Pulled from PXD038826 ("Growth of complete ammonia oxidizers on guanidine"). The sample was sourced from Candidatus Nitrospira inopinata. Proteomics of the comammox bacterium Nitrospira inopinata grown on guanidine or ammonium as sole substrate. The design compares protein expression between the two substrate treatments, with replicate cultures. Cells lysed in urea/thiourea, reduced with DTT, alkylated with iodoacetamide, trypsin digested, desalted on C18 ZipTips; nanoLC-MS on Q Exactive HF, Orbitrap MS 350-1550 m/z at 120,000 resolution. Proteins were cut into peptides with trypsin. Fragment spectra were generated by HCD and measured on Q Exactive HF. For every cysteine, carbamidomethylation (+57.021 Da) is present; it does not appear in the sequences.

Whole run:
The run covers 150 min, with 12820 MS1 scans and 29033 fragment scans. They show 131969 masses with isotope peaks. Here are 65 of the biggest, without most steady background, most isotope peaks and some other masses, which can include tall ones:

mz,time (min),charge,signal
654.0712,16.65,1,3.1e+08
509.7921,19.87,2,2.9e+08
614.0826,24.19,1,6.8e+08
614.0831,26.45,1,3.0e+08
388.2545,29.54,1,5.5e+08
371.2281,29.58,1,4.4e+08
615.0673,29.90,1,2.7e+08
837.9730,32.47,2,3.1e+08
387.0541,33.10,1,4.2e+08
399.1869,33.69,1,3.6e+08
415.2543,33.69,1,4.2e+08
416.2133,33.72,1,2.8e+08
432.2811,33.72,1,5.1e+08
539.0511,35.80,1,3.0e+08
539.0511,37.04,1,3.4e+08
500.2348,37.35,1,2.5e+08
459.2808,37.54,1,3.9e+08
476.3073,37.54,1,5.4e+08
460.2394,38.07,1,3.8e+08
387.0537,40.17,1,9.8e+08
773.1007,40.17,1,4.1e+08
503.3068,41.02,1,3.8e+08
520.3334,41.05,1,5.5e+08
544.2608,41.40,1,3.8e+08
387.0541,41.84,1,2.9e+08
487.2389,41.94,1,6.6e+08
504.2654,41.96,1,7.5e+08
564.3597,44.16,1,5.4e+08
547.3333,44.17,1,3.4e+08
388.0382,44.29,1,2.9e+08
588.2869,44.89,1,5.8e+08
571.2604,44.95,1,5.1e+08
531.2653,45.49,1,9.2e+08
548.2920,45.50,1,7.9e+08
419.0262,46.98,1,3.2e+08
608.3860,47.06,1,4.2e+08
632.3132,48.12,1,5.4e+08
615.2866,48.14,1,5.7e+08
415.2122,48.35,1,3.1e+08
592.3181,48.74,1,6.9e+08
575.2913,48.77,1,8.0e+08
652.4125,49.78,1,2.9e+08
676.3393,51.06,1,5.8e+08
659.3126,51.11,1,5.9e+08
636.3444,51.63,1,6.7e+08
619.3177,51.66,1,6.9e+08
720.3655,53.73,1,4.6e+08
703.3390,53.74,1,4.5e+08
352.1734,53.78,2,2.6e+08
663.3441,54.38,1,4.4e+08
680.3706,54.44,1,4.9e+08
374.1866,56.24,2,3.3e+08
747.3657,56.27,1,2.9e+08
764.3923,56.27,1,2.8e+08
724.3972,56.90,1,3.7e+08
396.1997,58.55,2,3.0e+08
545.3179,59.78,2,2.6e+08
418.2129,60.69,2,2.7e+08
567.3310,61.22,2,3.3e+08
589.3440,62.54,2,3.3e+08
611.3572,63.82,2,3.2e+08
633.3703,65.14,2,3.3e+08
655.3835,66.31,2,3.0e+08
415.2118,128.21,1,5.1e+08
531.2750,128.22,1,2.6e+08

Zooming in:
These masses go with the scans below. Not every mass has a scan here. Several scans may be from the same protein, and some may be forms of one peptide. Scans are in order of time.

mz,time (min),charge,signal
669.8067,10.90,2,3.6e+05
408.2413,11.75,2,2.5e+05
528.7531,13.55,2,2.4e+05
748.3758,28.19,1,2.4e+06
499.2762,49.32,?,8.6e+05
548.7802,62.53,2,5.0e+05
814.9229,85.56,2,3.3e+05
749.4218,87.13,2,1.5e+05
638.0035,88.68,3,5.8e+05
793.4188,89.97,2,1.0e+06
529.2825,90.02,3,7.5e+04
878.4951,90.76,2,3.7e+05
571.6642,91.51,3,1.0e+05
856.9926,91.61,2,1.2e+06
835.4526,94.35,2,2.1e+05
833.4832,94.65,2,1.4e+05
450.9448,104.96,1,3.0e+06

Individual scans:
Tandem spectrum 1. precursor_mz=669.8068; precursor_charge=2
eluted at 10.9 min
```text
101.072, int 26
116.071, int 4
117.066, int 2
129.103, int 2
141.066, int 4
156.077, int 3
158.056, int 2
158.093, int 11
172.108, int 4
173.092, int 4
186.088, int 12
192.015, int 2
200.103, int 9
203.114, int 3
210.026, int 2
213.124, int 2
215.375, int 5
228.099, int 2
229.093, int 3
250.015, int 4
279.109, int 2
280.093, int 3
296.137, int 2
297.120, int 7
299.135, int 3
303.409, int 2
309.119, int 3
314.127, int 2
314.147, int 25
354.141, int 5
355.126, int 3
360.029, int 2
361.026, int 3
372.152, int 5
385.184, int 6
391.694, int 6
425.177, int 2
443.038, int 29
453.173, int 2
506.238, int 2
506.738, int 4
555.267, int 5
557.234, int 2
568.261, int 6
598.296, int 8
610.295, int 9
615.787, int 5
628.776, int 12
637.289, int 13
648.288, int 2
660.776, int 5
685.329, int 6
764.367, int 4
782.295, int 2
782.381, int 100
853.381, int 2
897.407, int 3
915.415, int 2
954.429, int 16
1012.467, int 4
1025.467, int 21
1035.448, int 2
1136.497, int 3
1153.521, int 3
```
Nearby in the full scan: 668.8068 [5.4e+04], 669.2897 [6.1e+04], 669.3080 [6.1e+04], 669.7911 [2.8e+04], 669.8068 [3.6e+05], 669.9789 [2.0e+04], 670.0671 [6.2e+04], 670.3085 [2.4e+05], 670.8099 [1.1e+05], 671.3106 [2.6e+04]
Fragment ions: immonium Q 101.072 | y1 116.071 | a2 158.093 | internal-AQ-CO 172.108 | y2 173.092 | b2 186.088 | internal-AQ 200.103 | b3-H2O 296.137 | b3-NH3 297.120 | b3 314.147 | internal-QAGD 372.152 | b4 385.184 | y8++ 391.694 | b5-NH3 425.177 | b6 557.234 | y12-H2O++ 568.261 | y6 598.296 | internal-PSPRGD 610.295 | y7 685.329 | y8-H2O 764.367 | y8 782.381 | y9 897.407 | y10 954.429 | y11 1025.467 | y12-NH3 1136.497 | y12 1153.521
ID: NAQAGDPSPRGDGP (confidence 99%)

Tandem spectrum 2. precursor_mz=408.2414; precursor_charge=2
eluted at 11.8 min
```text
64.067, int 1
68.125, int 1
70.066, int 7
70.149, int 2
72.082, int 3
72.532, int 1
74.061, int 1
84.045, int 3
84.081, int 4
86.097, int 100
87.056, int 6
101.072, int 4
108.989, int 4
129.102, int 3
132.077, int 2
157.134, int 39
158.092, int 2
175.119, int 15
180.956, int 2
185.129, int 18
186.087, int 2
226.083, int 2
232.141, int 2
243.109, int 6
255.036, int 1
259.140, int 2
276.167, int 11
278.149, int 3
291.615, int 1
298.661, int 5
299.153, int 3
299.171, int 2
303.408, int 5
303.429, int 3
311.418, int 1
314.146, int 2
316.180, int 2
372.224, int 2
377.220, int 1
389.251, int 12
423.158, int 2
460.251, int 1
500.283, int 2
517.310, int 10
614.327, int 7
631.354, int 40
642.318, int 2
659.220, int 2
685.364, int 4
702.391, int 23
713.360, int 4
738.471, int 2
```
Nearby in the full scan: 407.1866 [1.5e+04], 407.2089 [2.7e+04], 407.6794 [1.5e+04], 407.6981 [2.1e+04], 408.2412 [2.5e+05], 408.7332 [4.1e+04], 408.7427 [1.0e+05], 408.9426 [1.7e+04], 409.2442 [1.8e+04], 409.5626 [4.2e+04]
Fragment ions: immonium T 74.061 | immonium Q-NH3 84.045 | immonium L/I 86.097 | immonium N 87.056 | immonium Q 101.072 | a2 157.134 | y1-NH3 158.092 | y1 175.119 | b2 185.129 | internal-AN 186.087 | internal-NQ 243.109 | y2-NH3 259.140 | y2 276.167 | b3 299.171 | internal-ANQ 314.146 | y5++ 316.180 | y3-NH3 372.224 | y3 389.251 | y4-NH3 500.283 | y4 517.310 | y5-NH3 614.327 | y5 631.354 | y6-NH3 685.364 | y6 702.391
ID: LANQITR (confidence 99%)

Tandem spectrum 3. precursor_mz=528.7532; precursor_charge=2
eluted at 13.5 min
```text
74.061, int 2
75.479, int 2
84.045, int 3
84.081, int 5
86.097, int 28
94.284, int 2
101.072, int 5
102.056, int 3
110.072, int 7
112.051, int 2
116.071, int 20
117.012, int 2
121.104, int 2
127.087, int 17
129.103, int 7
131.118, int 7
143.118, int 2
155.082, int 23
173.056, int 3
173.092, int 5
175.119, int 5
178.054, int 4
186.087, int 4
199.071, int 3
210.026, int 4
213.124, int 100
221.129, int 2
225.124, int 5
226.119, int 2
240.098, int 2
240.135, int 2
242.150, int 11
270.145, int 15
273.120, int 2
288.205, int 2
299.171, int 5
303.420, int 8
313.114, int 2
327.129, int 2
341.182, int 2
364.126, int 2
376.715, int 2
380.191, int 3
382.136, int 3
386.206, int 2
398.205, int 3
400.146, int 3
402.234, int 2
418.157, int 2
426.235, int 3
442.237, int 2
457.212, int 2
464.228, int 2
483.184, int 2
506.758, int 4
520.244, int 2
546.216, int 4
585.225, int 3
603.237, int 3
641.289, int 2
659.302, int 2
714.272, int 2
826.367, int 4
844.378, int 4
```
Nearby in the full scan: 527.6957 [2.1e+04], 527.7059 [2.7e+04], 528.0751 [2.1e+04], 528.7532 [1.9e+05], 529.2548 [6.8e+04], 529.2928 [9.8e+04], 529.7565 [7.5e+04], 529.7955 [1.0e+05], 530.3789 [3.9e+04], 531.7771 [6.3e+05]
Fragment ions: immonium E-H2O 84.045 | immonium L/I 86.097 | immonium Q 101.072 | immonium E 102.056 | y1 116.071 | internal-GP-CO 127.087 | internal-GP 155.082 | internal-QG 186.087 | y2 213.124 | b2-NH3 225.124 | b2 242.150 | y3 270.145 | internal-QGS 273.120 | b3 299.171 | y4-H2O 380.191 | b4 386.206 | y4 398.205 | precursor-NH3++ 520.244 | b7-H2O 641.289 | b7 659.302 | b9-H2O 826.367 | b9 844.378
ID: IQGSGSEQGPP (confidence 99%)

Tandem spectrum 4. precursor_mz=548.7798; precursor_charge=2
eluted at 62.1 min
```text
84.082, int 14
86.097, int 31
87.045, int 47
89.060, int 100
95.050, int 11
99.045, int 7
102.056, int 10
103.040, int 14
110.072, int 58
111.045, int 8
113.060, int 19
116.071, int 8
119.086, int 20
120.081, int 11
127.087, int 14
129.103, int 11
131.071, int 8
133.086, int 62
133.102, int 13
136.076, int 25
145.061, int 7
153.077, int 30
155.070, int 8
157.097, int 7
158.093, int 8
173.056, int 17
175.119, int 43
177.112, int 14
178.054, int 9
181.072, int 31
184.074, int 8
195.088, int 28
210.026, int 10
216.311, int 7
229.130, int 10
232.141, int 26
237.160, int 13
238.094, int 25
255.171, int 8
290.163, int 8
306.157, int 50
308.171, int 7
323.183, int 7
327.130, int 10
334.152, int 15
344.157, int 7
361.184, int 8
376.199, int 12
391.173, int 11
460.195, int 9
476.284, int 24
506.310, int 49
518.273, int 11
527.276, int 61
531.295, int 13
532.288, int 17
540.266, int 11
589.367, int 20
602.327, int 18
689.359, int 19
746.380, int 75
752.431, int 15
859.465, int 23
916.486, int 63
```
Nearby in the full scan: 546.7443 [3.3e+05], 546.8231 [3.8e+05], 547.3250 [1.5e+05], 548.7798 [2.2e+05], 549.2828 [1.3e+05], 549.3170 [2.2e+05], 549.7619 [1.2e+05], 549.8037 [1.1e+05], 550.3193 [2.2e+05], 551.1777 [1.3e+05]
Fragment ions: immonium L/I 86.097 | immonium E 102.056 | immonium H 110.072 | a1 153.077 | y1-NH3 158.093 | y1 175.119 | b1 181.072 | y2 232.141 | b2 238.094 | a3 323.183 | y3-NH3 344.157 | y3 361.184 | y5 531.295 | precursor-NH3++ 540.266 | y6 602.327 | y7 689.359 | y8 746.380 | y9 859.465 | y10 916.486
ID: [Carbamyl]-HGLGSAAVEGR (confidence 90%)

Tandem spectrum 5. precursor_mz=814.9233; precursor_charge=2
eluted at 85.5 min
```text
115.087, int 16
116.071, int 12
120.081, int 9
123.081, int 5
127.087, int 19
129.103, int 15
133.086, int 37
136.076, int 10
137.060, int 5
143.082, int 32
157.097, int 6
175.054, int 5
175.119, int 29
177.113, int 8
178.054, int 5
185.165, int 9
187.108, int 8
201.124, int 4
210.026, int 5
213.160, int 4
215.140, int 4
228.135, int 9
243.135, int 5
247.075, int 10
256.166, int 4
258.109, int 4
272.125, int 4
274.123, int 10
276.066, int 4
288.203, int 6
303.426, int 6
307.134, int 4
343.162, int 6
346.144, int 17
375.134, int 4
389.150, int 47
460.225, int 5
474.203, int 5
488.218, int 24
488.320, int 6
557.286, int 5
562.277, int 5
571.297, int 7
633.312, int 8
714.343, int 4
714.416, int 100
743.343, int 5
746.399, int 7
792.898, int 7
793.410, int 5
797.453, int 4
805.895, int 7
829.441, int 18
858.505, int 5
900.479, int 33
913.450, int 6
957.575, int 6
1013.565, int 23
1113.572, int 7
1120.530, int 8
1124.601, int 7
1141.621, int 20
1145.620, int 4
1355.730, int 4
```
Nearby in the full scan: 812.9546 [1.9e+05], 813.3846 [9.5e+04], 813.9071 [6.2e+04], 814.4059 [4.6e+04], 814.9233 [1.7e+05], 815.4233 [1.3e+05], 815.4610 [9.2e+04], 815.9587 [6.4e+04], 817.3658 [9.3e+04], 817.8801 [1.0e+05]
Fragment ions: a1 115.087 | b1 143.082 | y1 175.119 | internal-VL-CO 185.165 | internal-TV 201.124 | internal-VL 213.160 | internal-VQ 228.135 | internal-MD 247.075 | b2 274.123 | y2 288.203 | internal-DVQ 343.162 | internal-MDV 346.144 | b3 389.150 | a4 460.225 | internal-MDVQ 474.203 | b4 488.218 | y4 488.320 | y6 714.416 | y7 829.441 | y8 900.479 | y9 1013.565 | y10-NH3 1124.601 | y10 1141.621 | y12 1355.730
ID: [Carbamyl]-VMDVQLADPETVLR (confidence 90%)

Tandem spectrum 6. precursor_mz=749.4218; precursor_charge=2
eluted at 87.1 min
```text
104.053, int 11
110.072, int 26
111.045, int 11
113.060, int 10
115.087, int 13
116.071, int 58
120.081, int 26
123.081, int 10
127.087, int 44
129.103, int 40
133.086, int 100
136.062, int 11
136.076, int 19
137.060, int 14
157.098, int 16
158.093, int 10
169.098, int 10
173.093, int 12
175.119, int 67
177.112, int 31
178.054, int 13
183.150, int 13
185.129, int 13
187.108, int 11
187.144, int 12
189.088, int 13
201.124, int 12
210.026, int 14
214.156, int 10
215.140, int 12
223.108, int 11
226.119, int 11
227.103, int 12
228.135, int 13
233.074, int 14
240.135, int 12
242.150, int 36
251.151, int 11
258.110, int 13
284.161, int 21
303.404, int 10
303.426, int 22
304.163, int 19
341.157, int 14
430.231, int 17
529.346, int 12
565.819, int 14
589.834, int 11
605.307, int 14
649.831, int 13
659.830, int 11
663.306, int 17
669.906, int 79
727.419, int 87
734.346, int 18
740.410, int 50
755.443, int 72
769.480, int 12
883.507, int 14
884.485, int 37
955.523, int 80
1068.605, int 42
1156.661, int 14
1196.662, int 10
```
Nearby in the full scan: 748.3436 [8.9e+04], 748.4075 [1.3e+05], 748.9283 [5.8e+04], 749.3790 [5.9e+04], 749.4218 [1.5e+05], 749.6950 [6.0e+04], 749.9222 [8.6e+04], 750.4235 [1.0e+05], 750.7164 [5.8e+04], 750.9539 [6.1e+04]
Fragment ions: y1-NH3 158.093 | y1 175.119 | b2 189.088 | b3-H2O 284.161 | y2 304.163 | b4 430.231 | y11-H2O++ 589.834 | precursor-H2O++ 740.410 | y7 755.443 | y8 884.485 | y9 955.523 | y10 1068.605 | y11 1196.662
ID: STLQIAEPAVIAER (confidence 99%)

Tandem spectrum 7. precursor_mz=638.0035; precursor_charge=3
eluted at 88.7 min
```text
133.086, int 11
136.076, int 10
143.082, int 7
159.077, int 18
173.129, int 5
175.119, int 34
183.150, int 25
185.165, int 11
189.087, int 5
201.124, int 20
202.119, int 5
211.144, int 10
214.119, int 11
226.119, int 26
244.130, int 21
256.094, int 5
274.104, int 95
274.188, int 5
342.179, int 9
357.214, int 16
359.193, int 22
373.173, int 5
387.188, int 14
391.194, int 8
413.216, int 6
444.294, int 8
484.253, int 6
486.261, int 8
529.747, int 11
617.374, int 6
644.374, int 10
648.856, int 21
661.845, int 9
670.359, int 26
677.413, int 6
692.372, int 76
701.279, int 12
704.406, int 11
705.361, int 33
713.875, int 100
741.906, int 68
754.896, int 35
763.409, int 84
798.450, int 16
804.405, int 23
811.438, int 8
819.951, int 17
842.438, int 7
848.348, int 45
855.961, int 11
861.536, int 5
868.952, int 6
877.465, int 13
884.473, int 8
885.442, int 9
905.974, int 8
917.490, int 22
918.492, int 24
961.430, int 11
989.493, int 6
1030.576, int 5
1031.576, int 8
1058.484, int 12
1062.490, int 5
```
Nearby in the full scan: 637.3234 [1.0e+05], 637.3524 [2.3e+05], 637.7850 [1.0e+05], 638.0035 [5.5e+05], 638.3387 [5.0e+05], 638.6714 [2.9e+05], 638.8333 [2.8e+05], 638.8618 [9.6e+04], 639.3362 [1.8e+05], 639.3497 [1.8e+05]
Fragment ions: b2 159.077 | y1 175.119 | internal-VSG-H2O 226.119 | internal-VSG 244.130 | b3-H2O 256.094 | b3 274.104 | internal-IVSG 357.214 | a4 359.193 | b4 387.188 | y3 391.194 | b5 486.261 | y11-NH3++ 661.845 | y11++ 670.359 | y12-NH3++ 705.361 | y12++ 713.875 | y13-NH3++ 754.896 | y13++ 763.409 | y14-NH3++ 811.438 | y14++ 819.951 | y15-NH3++ 868.952 | y15++ 877.465 | y7 885.442 | y16++ 905.974
ID: TGDIVSGQIRPPK[Carbamyl]ESER (confidence 75%)

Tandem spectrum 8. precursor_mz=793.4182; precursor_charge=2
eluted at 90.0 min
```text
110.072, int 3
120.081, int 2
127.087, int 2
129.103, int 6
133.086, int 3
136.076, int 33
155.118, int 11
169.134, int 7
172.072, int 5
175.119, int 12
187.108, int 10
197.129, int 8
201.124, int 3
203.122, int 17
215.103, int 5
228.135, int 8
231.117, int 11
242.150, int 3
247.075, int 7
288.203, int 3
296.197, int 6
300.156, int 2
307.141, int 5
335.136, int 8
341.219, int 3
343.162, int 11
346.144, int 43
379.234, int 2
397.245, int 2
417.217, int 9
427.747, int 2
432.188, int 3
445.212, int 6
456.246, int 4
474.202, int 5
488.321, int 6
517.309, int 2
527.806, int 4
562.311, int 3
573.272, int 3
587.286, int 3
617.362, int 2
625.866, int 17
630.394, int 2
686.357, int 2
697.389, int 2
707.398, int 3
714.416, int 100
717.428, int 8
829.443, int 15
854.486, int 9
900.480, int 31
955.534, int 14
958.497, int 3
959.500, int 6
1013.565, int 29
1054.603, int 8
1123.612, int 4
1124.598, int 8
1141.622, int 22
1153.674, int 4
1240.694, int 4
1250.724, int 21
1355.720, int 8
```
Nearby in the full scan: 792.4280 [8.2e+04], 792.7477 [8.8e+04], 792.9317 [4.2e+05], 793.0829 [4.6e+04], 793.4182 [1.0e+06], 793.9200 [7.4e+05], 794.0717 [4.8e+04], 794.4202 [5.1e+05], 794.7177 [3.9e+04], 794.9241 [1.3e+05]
Relative to scan 5, the neutral mass is about 43.01 Da lighter. Shared peaks include that scan's y2, y4, y6, y7, y8, y9, y10 and y12. Shifted by that mass: scan 5's b2 to 231.117, b3 to 346.144, b4 to 445.212.
Fragment ions: y1 175.119 | internal-DV-CO 187.108 | internal-TV 201.124 | a2 203.122 | internal-DV 215.103 | internal-VQ 228.135 | b2 231.117 | internal-QL 242.150 | internal-MD 247.075 | y2 288.203 | internal-LAD 300.156 | internal-VQL 341.219 | internal-DVQ 343.162 | b3 346.144 | a4 417.217 | b4 445.212 | internal-DVQL 456.246 | internal-MDVQ 474.202 | y4 488.321 | y10-H2O++ 562.311 | b5 573.272 | y5 617.362 | b6 686.357 | y6-NH3 697.389 | y6 714.416 | y7 829.443 | y8 900.480 | y9 1013.565 | y10-H2O 1123.612 | y10-NH3 1124.598 | y10 1141.622 | y11 1240.694 | y12 1355.720
ID: VMDVQLADPETVLR (confidence 99%)

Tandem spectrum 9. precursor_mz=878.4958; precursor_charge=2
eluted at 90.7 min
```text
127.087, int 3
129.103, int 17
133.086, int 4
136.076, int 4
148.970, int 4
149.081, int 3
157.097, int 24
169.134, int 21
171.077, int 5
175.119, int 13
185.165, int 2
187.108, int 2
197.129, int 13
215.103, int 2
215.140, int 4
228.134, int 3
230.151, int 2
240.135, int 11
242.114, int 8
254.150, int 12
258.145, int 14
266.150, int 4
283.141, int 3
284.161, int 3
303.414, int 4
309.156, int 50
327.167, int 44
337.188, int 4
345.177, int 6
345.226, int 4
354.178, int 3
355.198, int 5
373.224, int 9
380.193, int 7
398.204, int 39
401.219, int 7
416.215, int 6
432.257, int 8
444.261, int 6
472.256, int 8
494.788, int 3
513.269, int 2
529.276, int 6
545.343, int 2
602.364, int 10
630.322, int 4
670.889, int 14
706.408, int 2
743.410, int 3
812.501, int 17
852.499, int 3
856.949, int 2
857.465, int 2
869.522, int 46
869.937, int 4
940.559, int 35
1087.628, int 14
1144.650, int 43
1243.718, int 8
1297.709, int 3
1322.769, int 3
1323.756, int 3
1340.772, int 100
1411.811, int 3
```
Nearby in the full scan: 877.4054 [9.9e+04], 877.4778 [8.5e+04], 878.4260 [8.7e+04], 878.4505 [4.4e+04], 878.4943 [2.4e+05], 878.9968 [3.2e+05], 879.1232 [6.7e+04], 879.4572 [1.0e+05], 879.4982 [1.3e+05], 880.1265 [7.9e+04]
Fragment ions: a1 129.103 | b1 157.097 | internal-PV-CO 169.134 | y1 175.119 | internal-PV 197.129 | a2 230.151 | b2-H2O 240.135 | internal-PVG 254.150 | b2 258.145 | b3-H2O 327.167 | b3 345.177 | y3 345.226 | internal-SAPV 355.198 | b4-H2O 398.204 | internal-PVGF 401.219 | b4 416.215 | y4 432.257 | internal-PVGFA 472.256 | b5 513.269 | internal-PVGFAG 529.276 | y5 545.343 | y6 602.364 | y14++ 670.889 | y15++ 706.408 | y8 812.501 | y9-NH3 852.499 | y9 869.522 | y10 940.559 | y11 1087.628 | y12 1144.650 | y13 1243.718 | y14-H2O 1322.769 | y14-NH3 1323.756 | y14 1340.772 | y15 1411.811
ID: [Carbamyl]-LTSAPVGFAGPIGLSGIR (confidence 90%)

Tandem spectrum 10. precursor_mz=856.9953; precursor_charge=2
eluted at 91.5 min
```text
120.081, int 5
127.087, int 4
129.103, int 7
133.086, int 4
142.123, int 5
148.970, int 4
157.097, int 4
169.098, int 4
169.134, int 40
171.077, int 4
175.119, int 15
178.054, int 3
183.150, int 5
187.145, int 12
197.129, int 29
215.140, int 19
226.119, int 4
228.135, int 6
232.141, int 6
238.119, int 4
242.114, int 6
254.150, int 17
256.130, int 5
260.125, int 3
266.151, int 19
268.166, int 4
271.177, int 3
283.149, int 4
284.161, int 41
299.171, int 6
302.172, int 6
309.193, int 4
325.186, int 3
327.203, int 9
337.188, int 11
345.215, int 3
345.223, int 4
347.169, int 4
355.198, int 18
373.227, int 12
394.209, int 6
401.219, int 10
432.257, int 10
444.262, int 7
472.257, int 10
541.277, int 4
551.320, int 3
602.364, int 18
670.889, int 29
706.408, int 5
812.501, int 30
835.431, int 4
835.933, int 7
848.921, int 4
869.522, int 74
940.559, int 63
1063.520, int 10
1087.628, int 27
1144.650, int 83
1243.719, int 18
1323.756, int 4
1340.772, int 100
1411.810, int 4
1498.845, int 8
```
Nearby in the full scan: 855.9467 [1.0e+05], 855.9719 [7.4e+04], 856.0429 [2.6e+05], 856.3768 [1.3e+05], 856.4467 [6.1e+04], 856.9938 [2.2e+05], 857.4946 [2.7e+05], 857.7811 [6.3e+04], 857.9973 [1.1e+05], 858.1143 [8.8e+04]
Against scan 9, this peptide measures about 43.00 Da lighter. The peaks in common include that scan's y10, y11, y12, y13, y14, y14++, y15 and y15++. Shifted by that mass: that scan's b2 to 215.140, b3 to 302.172.
Fragment ions: immonium F 120.081 | internal-VG-CO 129.103 | internal-VG 157.097 | internal-AP 169.098 | y1 175.119 | a2 187.145 | b2-H2O 197.129 | b2 215.140 | internal-AGP 226.119 | internal-SAP-H2O 238.119 | internal-TSA-H2O 242.114 | internal-PVG 254.150 | internal-SAP 256.130 | internal-TSA 260.125 | internal-APV 268.166 | y2-NH3 271.177 | b3-H2O 284.161 | b3 302.172 | internal-APVG 325.186 | y3 345.223 | b4-H2O 355.198 | internal-PVGF 401.219 | y4 432.257 | internal-PVGFA 472.257 | b6-H2O 551.320 | y6 602.364 | y14++ 670.889 | y15++ 706.408 | y8 812.501 | y9 869.522 | y10 940.559 | y11 1087.628 | y12 1144.650 | y13 1243.719 | y14-NH3 1323.756 | y14 1340.772 | y15 1411.810 | y16 1498.845
ID: LTSAPVGFAGPIGLSGIR (confidence 99%)

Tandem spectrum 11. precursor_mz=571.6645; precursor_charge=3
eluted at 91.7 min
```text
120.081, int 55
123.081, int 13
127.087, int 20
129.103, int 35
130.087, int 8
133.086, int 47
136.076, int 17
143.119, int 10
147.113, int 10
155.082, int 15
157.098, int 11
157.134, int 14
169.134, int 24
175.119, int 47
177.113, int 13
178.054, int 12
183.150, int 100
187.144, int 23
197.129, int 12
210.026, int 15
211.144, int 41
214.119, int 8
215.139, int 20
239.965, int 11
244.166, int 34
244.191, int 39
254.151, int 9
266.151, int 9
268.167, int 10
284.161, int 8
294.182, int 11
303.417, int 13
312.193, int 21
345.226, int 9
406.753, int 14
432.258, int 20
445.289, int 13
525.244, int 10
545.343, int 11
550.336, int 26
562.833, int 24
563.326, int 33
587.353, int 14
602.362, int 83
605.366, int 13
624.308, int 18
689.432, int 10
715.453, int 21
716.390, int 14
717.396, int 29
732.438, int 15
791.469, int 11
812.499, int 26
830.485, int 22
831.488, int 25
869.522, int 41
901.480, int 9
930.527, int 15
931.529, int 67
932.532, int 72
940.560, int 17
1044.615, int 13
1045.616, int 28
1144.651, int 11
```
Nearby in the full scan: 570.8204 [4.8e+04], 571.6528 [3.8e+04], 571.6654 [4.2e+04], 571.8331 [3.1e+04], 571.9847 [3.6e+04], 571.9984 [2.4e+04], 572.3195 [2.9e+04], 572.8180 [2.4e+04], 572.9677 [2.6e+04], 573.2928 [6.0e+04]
The same neutral mass as scan 10, at another charge and at about the same time. The peaks in common include scan 10's y1, y3, y4, y6, y8, y9, y10 and y12.
Fragment ions: immonium F 120.081 | y1 175.119 | a2 187.144 | b2-H2O 197.129 | b2 215.139 | internal-PVG 254.151 | internal-APV 268.167 | b3-H2O 284.161 | y3 345.226 | y8++ 406.753 | y4 432.258 | y5 545.343 | y6 602.362 | y7 715.453 | y8 812.499 | y9 869.522 | b10 901.480 | y10 940.560 | y12 1144.651
ID: LTSAPVGFAGPIGLSGIR (confidence 99%)

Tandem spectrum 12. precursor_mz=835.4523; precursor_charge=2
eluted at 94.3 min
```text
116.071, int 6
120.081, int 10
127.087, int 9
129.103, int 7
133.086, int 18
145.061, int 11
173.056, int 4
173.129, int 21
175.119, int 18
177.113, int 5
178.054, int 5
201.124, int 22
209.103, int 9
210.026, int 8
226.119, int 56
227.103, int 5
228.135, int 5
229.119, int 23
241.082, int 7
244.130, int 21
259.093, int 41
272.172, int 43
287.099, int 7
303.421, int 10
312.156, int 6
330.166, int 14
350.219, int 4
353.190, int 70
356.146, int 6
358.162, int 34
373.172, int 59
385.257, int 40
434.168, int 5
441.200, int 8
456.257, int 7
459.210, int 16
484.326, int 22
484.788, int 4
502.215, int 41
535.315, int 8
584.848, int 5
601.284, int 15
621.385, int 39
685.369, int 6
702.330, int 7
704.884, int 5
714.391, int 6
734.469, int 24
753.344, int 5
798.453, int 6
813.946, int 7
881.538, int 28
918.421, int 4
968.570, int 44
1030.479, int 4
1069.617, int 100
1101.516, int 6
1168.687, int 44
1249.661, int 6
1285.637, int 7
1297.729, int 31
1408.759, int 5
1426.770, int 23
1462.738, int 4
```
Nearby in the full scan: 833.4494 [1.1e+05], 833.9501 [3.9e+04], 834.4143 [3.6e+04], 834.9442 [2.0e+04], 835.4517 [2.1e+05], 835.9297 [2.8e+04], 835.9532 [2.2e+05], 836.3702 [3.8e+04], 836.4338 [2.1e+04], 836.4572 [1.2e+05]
Fragment ions: immonium F 120.081 | b1 145.061 | internal-VT-CO 173.129 | y1 175.119 | internal-VT 201.124 | b2-H2O 226.119 | internal-VE 229.119 | internal-EE-H2O 241.082 | b2 244.130 | internal-EE 259.093 | y2 272.172 | internal-EVT-H2O 312.156 | internal-EVT 330.166 | internal-LHV 350.219 | internal-VEE 358.162 | b3 373.172 | y3 385.257 | internal-EEVT 459.210 | y4 484.326 | y8++ 484.788 | b4 502.215 | y9++ 535.315 | y10++ 584.848 | b5 601.284 | y5 621.385 | b6 702.330 | y12-H2O++ 704.884 | y6 734.469 | y7 881.538 | b8-H2O 918.421 | y8 968.570 | y9 1069.617 | y10 1168.687 | b11 1285.637 | y11 1297.729 | y12-H2O 1408.759 | y12 1426.770
ID: [Carbamyl]-TVEEVTSFLHVLPR (confidence 90%)

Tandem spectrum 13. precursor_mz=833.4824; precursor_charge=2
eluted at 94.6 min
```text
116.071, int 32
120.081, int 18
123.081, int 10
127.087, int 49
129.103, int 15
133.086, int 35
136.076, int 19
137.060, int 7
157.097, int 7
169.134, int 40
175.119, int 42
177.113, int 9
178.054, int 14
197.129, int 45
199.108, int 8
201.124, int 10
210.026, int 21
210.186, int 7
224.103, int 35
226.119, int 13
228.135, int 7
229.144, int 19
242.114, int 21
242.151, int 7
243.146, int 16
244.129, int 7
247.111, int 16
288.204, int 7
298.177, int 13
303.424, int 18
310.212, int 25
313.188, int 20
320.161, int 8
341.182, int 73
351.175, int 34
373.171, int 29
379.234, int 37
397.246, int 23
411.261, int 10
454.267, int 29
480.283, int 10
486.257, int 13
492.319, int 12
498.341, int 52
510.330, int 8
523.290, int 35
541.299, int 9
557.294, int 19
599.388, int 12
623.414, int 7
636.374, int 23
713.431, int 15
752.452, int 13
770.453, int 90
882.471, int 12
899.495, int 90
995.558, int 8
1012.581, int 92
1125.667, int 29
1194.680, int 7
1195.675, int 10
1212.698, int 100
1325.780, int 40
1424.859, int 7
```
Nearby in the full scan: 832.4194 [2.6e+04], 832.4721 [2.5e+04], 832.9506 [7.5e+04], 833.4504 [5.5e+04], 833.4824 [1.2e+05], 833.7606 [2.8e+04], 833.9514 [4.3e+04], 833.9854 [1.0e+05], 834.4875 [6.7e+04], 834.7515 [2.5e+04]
Fragment ions: internal-PV-CO 169.134 | y1 175.119 | internal-PV 197.129 | internal-TP 199.108 | internal-IS 201.124 | b2-H2O 224.103 | b2 242.114 | y2 288.204 | internal-PVI 310.212 | a3 313.188 | b3 341.182 | internal-PVIS 397.246 | b4 454.267 | y4 498.341 | internal-PVISL 510.330 | b5-H2O 523.290 | b5 541.299 | y5 599.388 | internal-PVISLL 623.414 | b6-H2O 636.374 | y6 713.431 | y7 770.453 | y8-NH3 882.471 | y8 899.495 | y9-NH3 995.558 | y9 1012.581 | y10 1125.667 | y11-H2O 1194.680 | y11-NH3 1195.675 | y11 1212.698 | y12 1325.780 | y13 1424.859
ID: [Carbamyl]-TPVISLLEGNTPLIR (confidence 90%)

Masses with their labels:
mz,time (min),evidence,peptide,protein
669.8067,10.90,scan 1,NAQAGDPSPRGDGP,proS
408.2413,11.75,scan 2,LANQITR,thrC
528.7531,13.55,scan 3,IQGSGSEQGPP,Putative Phosphate binding protein of ABC-type phosphate transport system (A0A0S4KSZ4)
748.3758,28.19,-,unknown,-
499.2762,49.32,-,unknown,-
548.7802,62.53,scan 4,[Carbamyl]-HGLGSAAVEGR,Kelch repeat type 1-containing protein (A0A0S4KX81)
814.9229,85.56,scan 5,[Carbamyl]-VMDVQLADPETVLR,proS
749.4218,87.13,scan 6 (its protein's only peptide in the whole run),STLQIAEPAVIAER,anmK (rests on one peptide)
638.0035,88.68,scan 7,TGDIVSGQIRPPK[Carbamyl]ESER (uncertain),"rho, if the peptide is right"
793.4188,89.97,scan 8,VMDVQLADPETVLR,proS
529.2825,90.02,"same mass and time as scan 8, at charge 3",VMDVQLADPETVLR,proS
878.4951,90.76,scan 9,[Carbamyl]-LTSAPVGFAGPIGLSGIR,proS
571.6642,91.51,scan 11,LTSAPVGFAGPIGLSGIR,proS
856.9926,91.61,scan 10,LTSAPVGFAGPIGLSGIR,proS
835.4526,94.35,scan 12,[Carbamyl]-TVEEVTSFLHVLPR,proS
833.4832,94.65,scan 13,[Carbamyl]-TPVISLLEGNTPLIR,thrC
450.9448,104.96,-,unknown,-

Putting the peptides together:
- Scans 1, 5, 8, 9, 10, 11 and 12: 4 peptides of Proline--tRNA ligase (proS, A0A0S4KUS5, Candidatus Nitrospira). These scans cover residues 262-275, 311-342 and 385-398 of its 577 residues.
- Scans 2 and 13: 2 peptides of Threonine synthase (thrC, A0A0S4KR17, Candidatus Nitrospira). These scans cover residues 23-37 and 208-214 of its 354 residues.